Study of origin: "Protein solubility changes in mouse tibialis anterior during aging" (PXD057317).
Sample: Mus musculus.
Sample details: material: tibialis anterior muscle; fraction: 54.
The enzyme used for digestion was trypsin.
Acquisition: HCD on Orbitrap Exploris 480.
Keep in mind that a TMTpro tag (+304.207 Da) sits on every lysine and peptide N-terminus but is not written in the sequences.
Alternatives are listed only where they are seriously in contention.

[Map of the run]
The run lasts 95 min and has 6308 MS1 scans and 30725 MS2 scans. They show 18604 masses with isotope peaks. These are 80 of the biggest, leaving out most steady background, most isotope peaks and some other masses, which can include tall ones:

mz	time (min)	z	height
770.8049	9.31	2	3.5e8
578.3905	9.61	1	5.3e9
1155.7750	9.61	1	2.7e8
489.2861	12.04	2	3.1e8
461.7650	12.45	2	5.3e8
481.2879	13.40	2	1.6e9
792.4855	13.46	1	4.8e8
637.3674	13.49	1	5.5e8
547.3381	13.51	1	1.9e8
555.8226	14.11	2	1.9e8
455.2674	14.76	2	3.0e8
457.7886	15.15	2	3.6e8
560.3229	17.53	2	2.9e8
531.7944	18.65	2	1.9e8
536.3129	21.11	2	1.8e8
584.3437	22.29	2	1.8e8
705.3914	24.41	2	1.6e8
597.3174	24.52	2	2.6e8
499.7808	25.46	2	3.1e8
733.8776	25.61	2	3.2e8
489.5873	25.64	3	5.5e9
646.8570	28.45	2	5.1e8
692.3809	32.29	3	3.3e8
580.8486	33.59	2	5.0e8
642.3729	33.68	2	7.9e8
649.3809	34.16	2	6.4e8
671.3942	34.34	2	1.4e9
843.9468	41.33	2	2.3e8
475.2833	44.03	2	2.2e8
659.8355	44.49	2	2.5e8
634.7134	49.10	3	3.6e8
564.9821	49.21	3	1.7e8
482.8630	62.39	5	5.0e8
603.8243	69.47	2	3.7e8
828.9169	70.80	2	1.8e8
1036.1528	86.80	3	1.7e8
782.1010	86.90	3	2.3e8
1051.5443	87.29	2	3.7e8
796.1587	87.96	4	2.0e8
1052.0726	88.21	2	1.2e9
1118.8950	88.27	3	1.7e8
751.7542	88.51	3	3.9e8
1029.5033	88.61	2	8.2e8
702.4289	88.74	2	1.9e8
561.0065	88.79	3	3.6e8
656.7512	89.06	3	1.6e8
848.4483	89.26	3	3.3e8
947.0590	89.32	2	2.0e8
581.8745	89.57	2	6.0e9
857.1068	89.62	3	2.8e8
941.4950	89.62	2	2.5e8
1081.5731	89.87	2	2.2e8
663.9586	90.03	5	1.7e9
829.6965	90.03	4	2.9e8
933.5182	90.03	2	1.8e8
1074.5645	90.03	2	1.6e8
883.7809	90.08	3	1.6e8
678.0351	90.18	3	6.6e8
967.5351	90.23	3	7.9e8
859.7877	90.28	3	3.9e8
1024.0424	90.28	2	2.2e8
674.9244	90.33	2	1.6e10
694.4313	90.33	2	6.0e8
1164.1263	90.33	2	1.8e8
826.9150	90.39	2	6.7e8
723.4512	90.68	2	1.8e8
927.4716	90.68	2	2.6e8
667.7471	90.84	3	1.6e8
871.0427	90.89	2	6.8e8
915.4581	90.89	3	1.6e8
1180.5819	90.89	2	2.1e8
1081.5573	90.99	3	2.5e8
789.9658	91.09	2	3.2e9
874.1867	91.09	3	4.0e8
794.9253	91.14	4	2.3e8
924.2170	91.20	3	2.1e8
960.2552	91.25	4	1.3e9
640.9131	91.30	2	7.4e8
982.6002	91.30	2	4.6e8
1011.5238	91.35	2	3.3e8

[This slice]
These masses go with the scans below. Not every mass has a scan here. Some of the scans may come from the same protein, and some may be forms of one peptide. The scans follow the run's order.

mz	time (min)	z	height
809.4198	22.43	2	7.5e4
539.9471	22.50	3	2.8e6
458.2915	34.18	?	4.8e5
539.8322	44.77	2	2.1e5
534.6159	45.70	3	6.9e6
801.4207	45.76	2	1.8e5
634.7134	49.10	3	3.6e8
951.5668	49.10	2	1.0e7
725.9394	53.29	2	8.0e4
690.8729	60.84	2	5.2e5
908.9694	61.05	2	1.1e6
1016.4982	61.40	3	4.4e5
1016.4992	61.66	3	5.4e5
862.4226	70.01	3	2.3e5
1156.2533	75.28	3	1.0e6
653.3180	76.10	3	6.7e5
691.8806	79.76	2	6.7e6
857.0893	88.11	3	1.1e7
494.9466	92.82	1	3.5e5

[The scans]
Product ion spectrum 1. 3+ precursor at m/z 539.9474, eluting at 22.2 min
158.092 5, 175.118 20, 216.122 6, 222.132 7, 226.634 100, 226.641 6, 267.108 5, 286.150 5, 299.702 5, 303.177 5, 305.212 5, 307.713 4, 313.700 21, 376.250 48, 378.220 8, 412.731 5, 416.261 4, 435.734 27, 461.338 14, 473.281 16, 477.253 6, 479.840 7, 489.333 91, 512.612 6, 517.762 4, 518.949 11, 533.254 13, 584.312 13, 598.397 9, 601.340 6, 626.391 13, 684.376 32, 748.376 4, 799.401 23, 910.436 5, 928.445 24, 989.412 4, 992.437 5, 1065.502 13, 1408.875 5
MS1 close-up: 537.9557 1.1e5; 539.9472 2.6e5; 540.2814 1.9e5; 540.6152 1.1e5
Proposed peptides:
#1 ALHEDM[+15.9949]QGLQR | 99%
Peaks accounted for:
158.092  y1-NH3
175.118  y1
267.108  int(HE)
286.150  y2-NH3
303.177  y2
305.212  intact tag
313.700  b3++
376.250  b1
378.220  b4++
416.261  y3
435.734  b5++
461.338  a2
473.281  y4
489.333  b2
584.312  y5-NH3
598.397  a3
601.340  y5
626.391  b3
684.376  y6-CH4SO
748.376  y6
799.401  y7-CH4SO
928.445  y8-CH4SO
992.437  y8
1065.502  y9-CH4SO

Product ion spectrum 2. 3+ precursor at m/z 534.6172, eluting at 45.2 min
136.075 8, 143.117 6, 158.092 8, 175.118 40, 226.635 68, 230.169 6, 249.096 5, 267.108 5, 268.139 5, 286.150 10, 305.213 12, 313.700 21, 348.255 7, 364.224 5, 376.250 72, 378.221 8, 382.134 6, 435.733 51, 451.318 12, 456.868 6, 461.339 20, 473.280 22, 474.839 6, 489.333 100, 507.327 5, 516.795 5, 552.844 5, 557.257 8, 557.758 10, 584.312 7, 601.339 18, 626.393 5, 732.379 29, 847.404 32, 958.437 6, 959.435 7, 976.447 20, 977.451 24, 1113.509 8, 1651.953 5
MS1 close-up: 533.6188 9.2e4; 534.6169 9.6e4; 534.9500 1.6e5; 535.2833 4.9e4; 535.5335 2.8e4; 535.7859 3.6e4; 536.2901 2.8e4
Relative to scan 1, the neutral mass is about 15.99 Da lighter. The peaks in common include that scan's b2, b3, b3++, b4++, b5++, y1, y4 and y5. Moved by the same mass: scan 1's y6 to 732.379, y8 to 976.447.
Proposed peptides:
#1 ALHEDMQGLQR | 99%
Peaks accounted for:
158.092  y1-NH3
175.118  y1
249.096  int(HE-H2O)
267.108  int(HE)
286.150  y2-NH3
305.213  intact tag
313.700  b3++
348.255  a1
376.250  b1
378.221  b4++
382.134  int(HED)
435.733  b5++
461.339  a2
473.280  y4
489.333  b2
557.257  y9++
557.758  y9++ isotope
584.312  y5-NH3
601.339  y5
626.393  b3
732.379  y6
847.404  y7
958.437  y8-H2O
959.435  y8-H2O isotope
976.447  y8
977.451  y8 isotope
1113.509  y9

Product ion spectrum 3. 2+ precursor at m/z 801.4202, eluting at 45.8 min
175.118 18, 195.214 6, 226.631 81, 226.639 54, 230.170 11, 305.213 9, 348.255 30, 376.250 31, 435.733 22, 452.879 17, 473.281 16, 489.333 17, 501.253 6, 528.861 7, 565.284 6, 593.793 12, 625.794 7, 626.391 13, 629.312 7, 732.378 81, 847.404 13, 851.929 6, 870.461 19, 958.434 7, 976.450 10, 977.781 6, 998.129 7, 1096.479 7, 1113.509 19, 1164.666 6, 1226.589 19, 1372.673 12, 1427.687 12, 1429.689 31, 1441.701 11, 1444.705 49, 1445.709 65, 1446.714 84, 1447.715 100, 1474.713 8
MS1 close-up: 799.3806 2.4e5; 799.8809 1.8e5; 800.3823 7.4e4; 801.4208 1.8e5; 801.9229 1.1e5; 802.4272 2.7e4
Same neutral mass as scan 2, in a different charge state. The peaks in common include that scan's b3, b5++, y1, y4, y6, y7, y8 and y9.
Proposed peptides:
#1 ALHEDMQGLQR | 99%
Peaks accounted for:
175.118  y1
305.213  intact tag
348.255  a1
376.250  b1
435.733  b5++
473.281  y4
489.333  b2
501.253  b6++
565.284  b7++
593.793  b8++
626.391  b3
732.378  y6
847.404  y7
870.461  b5
958.434  y8-H2O
976.450  y8
1096.479  y9-NH3
1113.509  y9
1226.589  y10

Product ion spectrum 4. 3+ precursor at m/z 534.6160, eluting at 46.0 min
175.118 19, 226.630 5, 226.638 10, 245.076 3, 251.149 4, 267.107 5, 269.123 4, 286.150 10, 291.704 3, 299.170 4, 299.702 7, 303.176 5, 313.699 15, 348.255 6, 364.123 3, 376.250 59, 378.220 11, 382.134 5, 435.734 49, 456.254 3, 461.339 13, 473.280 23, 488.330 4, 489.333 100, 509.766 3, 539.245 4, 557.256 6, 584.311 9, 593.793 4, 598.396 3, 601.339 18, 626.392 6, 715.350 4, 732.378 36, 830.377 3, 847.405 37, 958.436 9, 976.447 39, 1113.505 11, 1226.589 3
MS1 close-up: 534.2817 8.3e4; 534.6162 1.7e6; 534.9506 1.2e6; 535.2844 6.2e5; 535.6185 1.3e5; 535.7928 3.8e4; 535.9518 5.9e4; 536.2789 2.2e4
Same neutral mass as scan 3, at another charge and at about the same time. Recurring here: that scan's b8++, y1, y4, y6, y7, y8, y9 and y10.
Proposed peptides:
#1 ALHEDMQGLQR | 99%
Peaks accounted for:
175.118  y1
245.076  int(ED)
251.149  int(LH)
267.107  int(HE)
286.150  y2-NH3
299.170  int(QGL)
303.176  y2
313.699  b3++
348.255  a1
364.123  int(HED-H2O)
376.250  b1
378.220  b4++
382.134  int(HED)
435.734  b5++
456.254  y4-NH3
461.339  a2
473.280  y4
489.333  b2
557.256  y9++
584.311  y5-NH3
593.793  b8++
598.396  a3
601.339  y5
626.392  b3
715.350  y6-NH3
732.378  y6
830.377  y7-NH3
847.405  y7
958.436  y8-H2O
976.447  y8
1113.505  y9
1226.589  y10

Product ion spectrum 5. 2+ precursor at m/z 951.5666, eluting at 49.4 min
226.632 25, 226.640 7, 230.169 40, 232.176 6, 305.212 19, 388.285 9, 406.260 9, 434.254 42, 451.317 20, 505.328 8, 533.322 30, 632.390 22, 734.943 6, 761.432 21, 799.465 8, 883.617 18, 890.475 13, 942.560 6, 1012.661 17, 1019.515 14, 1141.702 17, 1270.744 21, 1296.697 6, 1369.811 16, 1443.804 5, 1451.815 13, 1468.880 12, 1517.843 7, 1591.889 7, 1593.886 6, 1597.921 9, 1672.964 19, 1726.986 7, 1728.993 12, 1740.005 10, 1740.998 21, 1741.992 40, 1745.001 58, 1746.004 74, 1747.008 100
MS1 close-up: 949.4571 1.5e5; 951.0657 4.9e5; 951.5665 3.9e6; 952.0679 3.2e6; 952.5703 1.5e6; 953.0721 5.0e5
Proposed peptides:
#1 EVVEEEKK | 99%
Peaks accounted for:
305.212  intact tag
406.260  a1
434.254  b1
451.317  y1
505.328  a2
533.322  b2
632.390  b3
734.943  y7++
761.432  b4
883.617  y2
890.475  b5
942.560  parent-H2O++
1012.661  y3
1019.515  b6
1141.702  y4
1270.744  y5
1369.811  y6
1451.815  b7
1468.880  y7

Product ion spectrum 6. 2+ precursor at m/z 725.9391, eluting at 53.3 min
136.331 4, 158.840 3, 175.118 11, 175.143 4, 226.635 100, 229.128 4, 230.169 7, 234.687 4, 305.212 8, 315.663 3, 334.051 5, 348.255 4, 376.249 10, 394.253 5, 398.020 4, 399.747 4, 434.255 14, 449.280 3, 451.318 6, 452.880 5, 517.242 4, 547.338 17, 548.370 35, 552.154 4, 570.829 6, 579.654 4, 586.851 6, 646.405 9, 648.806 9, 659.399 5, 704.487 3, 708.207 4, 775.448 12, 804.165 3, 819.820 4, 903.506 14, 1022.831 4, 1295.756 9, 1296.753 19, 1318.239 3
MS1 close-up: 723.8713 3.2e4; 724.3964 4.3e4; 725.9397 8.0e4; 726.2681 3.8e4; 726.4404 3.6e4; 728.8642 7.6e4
Proposed peptides:
#1 EIVEQPK | 99%
Peaks accounted for:
305.212  intact tag
434.255  b1
451.318  y1
547.338  b2
548.370  y2
646.405  b3
659.399  y3-NH3
775.448  b4
903.506  b5

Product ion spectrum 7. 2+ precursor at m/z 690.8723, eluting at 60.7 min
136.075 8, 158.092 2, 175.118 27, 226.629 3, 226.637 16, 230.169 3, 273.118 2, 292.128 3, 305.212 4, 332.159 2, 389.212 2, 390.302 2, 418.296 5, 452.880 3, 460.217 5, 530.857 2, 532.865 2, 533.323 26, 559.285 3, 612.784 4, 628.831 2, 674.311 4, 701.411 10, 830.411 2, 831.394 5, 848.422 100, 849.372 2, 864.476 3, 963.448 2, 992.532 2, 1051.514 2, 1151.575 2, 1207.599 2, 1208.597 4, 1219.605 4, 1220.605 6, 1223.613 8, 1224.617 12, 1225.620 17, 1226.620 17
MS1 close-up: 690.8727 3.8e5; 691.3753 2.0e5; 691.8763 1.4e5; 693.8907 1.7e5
Proposed peptides:
#1 LDPAYQVDR | 99%
Peaks accounted for:
136.075  Imm-Y
158.092  y1-NH3
175.118  y1
273.118  y2-NH3
292.128  int(YQ)
305.212  intact tag
332.159  y5-NH3++
389.212  y3
390.302  a1
418.296  b1
460.217  int(PAYQ)
533.323  b2
559.285  int(PAYQV)
674.311  int(PAYQVD)
701.411  b4
830.411  y7-H2O
831.394  y7-NH3
848.422  y7
864.476  b5
963.448  y8
992.532  b6

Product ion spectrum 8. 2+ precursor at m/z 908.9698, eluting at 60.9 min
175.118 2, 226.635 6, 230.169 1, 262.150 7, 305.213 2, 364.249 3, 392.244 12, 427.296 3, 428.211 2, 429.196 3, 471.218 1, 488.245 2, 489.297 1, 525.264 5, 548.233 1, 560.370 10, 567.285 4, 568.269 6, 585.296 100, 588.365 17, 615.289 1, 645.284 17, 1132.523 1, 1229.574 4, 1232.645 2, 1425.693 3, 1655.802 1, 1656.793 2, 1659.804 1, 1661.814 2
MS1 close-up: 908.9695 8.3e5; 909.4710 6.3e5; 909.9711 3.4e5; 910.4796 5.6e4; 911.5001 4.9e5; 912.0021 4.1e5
Proposed peptides:
#1 SPVPPYTADPPESR | 99%
Peaks accounted for:
175.118  y1
262.150  y2
305.213  intact tag
364.249  a1
392.244  b1
471.218  y4-NH3
488.245  y4
489.297  b2
548.233  int(PYTAD)
560.370  a3
567.285  y5-H2O
568.269  y5-NH3
585.296  y5
588.365  b3
615.289  y11++
645.284  int(PPYTAD)
1132.523  y10
1229.574  y11
1232.645  b9
1425.693  y13

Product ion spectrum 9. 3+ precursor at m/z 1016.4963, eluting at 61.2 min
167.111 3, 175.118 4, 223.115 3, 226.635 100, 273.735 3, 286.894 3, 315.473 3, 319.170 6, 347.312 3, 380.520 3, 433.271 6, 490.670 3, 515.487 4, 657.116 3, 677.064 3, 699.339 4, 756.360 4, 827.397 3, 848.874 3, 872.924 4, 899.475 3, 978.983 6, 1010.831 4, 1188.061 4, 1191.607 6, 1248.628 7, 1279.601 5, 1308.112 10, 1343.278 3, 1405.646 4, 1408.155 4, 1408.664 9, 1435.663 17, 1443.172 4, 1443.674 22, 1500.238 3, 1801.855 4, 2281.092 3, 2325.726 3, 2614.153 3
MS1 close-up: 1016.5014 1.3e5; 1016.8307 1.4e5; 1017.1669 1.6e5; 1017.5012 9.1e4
Proposed peptides:
#1 QGPSGSSGERGPPGPM[+15.9949]GPPGLAGPPGESGR | 85%
Peaks accounted for:
175.118  y1
319.170  y3
433.271  b1
699.339  y7
756.360  y8
827.397  y9
978.983  y21++
1010.831  parent-NH3+++
1191.607  y13
1248.628  y14
1279.601  y28++
1308.112  y29++

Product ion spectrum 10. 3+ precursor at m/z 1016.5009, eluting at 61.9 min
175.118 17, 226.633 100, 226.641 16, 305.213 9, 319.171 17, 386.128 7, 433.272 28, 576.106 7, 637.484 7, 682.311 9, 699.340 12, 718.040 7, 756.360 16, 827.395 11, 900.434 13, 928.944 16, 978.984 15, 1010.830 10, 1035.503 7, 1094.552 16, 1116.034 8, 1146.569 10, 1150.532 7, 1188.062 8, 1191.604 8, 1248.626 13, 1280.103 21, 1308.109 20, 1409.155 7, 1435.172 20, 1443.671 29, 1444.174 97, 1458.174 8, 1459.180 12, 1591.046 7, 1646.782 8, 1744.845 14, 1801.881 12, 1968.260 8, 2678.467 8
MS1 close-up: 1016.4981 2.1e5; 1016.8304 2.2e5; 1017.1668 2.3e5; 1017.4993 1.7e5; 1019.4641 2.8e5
The same precursor as scan 9. Recurring here: scan 9's y3, y7, y8, y9, y13, y14, y21++ and y29++.
Proposed peptides:
#1 QGPSGSSGERGPPGPM[+15.9949]GPPGLAGPPGESGR | 85%
Peaks accounted for:
175.118  y1
305.213  intact tag
319.171  y3
433.272  b1
682.311  y7-NH3
699.340  y7
756.360  y8
827.395  y9
900.434  b16++
928.944  b17++
978.984  y21++
1010.830  parent-NH3+++
1094.552  y12
1146.569  b22++
1150.532  y25-NH3++
1191.604  y13
1248.626  y14
1308.109  y29++
1646.782  y18

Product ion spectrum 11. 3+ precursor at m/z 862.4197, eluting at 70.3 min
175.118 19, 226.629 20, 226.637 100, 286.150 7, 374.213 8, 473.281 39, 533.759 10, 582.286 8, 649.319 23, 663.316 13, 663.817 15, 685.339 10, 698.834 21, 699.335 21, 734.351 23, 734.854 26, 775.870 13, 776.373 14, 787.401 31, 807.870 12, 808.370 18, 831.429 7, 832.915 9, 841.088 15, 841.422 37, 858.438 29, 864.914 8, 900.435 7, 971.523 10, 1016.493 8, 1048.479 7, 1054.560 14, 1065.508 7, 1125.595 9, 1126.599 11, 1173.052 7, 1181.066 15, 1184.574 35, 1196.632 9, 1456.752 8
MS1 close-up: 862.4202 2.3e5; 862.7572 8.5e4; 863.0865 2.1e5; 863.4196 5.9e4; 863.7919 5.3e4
Proposed peptides:
#1 ADRDESSPYAAM[+15.9949]LAAQDVAQR | 99%
Peaks accounted for:
175.118  y1
286.150  y2-NH3
374.213  y3
473.281  y4
663.316  b9++
663.817  b9++ isotope
698.834  b10++
699.335  y6-NH3
734.351  b11++
734.854  b11++ isotope
787.401  y7
807.870  b12++
808.370  b12++ isotope
841.088  parent-CH4SO+++
841.422  parent-CH4SO+++ isotope
858.438  y8
971.523  y9
1048.479  b7-NH3
1054.560  y10-CH4SO
1065.508  b7
1125.595  y11-CH4SO
1126.599  y11-CH4SO isotope
1196.632  y12-CH4SO
1456.752  y14-CH4SO

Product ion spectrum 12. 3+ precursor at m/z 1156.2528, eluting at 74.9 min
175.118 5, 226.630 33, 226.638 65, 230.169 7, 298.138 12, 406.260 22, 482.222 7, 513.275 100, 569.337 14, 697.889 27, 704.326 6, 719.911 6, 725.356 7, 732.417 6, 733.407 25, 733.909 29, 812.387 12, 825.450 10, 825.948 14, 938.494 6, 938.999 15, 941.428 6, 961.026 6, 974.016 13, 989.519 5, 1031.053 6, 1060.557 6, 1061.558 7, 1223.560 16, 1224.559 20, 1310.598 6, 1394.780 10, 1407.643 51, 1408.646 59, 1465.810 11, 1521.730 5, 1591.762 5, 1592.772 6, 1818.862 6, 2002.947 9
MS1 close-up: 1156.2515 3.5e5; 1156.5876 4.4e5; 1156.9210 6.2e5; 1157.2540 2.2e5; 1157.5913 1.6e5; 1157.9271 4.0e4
Proposed peptides:
#1 TPSKDQEAPSPEALPSPGQESPDGPSPR | 99%
Peaks accounted for:
175.118  y1
298.138  int(EAP)
406.260  b1
482.222  int(PSPEA)
513.275  y5
569.337  b5++
697.889  b7++
704.326  y14++
725.356  y7
732.417  int(PSKD)
733.407  b8++
733.909  b8++ isotope
812.387  y8
825.450  b10++
825.948  b10++ isotope
938.494  b12++
941.428  y9
974.016  b13++
989.519  int(PSKDQE)
1223.560  y12
1224.559  y12 isotope
1310.598  y13
1394.780  b7
1407.643  y14
1408.646  y14 isotope
1465.810  b8
1591.762  y16
1592.772  y16 isotope

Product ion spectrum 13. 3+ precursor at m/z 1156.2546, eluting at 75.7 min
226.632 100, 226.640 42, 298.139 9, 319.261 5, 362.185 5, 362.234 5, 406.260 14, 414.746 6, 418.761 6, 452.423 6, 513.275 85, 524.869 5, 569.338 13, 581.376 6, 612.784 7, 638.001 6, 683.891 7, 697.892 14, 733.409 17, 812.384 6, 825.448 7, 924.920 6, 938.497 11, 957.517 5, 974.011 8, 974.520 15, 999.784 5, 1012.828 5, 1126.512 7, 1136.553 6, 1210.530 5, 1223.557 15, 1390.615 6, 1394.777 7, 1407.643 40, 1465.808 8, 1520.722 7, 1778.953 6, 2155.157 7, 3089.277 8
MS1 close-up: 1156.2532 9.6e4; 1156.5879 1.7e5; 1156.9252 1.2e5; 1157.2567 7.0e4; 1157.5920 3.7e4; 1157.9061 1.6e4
The same precursor as scan 12. Shared peaks include scan 12's b8++, b10++, b12++, b13++, y5, y8, y12 and y14.
Proposed peptides:
#1 TPSKDQEAPSPEALPSPGQESPDGPSPR | 90%
Peaks accounted for:
298.139  int(EAP)
406.260  b1
513.275  y5
569.338  b5++
697.892  b7++
733.409  b8++
812.384  y8
825.448  b10++
938.497  b12++
974.011  b13++
974.520  b13++ isotope
1126.512  y11
1223.557  y12
1390.615  y14-NH3
1394.777  b7
1407.643  y14
1465.808  b8
1520.722  y15

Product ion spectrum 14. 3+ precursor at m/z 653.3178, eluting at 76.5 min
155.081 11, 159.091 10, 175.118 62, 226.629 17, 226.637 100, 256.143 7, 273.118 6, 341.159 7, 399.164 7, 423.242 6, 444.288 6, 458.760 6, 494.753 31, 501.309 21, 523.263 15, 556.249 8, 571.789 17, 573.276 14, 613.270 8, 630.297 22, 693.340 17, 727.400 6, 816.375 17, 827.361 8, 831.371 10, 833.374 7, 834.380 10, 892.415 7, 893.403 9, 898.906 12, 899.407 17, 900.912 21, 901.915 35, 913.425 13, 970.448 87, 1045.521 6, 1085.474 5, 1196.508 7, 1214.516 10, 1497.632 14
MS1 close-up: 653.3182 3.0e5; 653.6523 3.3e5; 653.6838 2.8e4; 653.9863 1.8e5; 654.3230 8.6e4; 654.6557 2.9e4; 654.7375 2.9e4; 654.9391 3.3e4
Proposed peptides:
#1 RGPEEDGPWGPWDR | 99%
Peaks accounted for:
155.081  int(GP)
159.091  Imm-W
175.118  y1
273.118  y2-NH3
341.159  int(GPW)
399.164  int(PWD)
494.753  b6++
501.309  b2-NH3
523.263  b7++
556.249  y4-NH3
571.789  b8++
573.276  y4
613.270  y5-NH3
630.297  y5
693.340  b10++
727.400  b4-NH3
816.375  y6
892.415  b13++
913.425  y7
970.448  y8
1045.521  b7
1085.474  y9
1196.508  y10-H2O
1214.516  y10
1497.632  y13

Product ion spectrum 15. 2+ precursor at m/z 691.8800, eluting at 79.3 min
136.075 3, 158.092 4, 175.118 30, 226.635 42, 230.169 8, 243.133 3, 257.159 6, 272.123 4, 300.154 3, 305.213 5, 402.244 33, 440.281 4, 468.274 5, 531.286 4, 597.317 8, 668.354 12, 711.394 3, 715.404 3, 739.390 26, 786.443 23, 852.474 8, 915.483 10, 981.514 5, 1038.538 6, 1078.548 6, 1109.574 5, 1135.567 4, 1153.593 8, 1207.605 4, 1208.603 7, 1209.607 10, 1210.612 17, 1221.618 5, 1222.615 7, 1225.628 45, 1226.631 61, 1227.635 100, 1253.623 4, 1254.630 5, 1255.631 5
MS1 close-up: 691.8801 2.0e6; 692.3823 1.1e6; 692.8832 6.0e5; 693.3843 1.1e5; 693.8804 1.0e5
Proposed peptides:
#1 YEAALEGAVR | 99%
Peaks accounted for:
136.075  Imm-Y
158.092  y1-NH3
175.118  y1
257.159  y2-NH3
272.123  int(EAA)
300.154  int(LEG)
305.213  intact tag
402.244  y4
440.281  a1
468.274  b1
531.286  y5
597.317  b2
668.354  b3
711.394  a4
715.404  y7
739.390  b4
786.443  y8
852.474  b5
915.483  y9
981.514  b6
1038.538  b7
1109.574  b8

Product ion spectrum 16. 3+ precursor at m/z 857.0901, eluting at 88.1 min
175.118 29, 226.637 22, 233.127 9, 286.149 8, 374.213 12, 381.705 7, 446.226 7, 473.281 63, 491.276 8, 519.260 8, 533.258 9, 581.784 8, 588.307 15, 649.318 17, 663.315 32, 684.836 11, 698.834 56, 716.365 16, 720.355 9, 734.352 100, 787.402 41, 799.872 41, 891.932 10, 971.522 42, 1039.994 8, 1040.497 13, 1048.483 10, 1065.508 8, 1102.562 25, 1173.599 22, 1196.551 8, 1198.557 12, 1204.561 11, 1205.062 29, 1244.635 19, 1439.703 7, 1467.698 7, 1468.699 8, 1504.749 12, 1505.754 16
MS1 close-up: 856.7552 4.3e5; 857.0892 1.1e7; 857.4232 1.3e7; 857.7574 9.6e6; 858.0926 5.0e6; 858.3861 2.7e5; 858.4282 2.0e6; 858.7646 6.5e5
Relative to scan 11, this peptide measures about 15.99 Da lighter. Recurring here: that scan's b9++, b10++, b11++, y1, y3, y4, y7 and y9. Moved by the same mass, divided by the ion's charge: scan 11's b12++ to 799.872.
Proposed peptides:
#1 ADRDESSPYAAMLAAQDVAQR | 99%
Peaks accounted for:
175.118  y1
286.149  y2-NH3
374.213  y3
381.705  b4++
446.226  b5++
473.281  y4
491.276  b2
533.258  b7++
581.784  b8++
588.307  y5
663.315  b9++
698.834  b10++
716.365  y6
734.352  b11++
787.402  y7
799.872  b12++
891.932  b14++
971.522  y9
1039.994  y19++
1040.497  y19++ isotope
1048.483  b7-NH3
1065.508  b7
1102.562  y10
1173.599  y11
1244.635  y12
1439.703  a11
1467.698  b11
1468.699  b11 isotope
1504.749  y14
1505.754  y14 isotope

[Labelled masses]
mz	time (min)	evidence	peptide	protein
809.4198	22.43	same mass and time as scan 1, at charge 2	ALHEDM[+15.9949]QGLQR	Smtnl2
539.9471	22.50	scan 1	ALHEDM[+15.9949]QGLQR	Smtnl2
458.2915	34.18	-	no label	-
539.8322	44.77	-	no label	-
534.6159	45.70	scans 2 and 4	ALHEDMQGLQR	Smtnl2
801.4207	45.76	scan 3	ALHEDMQGLQR	Smtnl2
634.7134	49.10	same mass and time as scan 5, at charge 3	EVVEEEKK	Mybpc2
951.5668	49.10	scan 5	EVVEEEKK	Mybpc2
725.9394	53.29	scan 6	EIVEQPK	Mybpc2
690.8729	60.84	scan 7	LDPAYQVDR	Mybpc2
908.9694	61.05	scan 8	SPVPPYTADPPESR	Speg
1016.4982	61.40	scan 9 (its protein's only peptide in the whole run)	QGPSGSSGERGPPGPM[+15.9949]GPPGLAGPPGESGR	Col1a1 (rests on one peptide)
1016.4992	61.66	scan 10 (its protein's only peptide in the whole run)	QGPSGSSGERGPPGPM[+15.9949]GPPGLAGPPGESGR	Col1a1 (rests on one peptide)
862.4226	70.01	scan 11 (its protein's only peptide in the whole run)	ADRDESSPYAAM[+15.9949]LAAQDVAQR	Rps14 (rests on one peptide)
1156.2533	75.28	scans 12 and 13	TPSKDQEAPSPEALPSPGQESPDGPSPR	Speg
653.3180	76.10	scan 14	RGPEEDGPWGPWDR	Speg
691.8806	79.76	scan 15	YEAALEGAVR	Smtnl2
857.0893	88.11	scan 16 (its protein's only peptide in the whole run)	ADRDESSPYAAMLAAQDVAQR	Rps14 (rests on one peptide)
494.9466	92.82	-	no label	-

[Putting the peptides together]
- Scans 1, 2, 3, 4 and 15: 2 peptides of Smoothelin-like protein 2 (Smtnl2, Q8CI12). These scans cover residues 20-40 of its 456 residues.
- Scans 5, 6 and 7: 3 peptides of Myosin-binding protein C, fast-type (Mybpc2, Q5XKE0). These scans cover residues 188-195, 257-265 and 828-834 of its 1136 residues.
- Scans 8, 12, 13 and 14: 3 peptides of Striated muscle-specific serine/threonine-protein kinase (Speg, Q62407). These scans cover residues 614-627, 677-690 and 1984-2011 of its 3262 residues.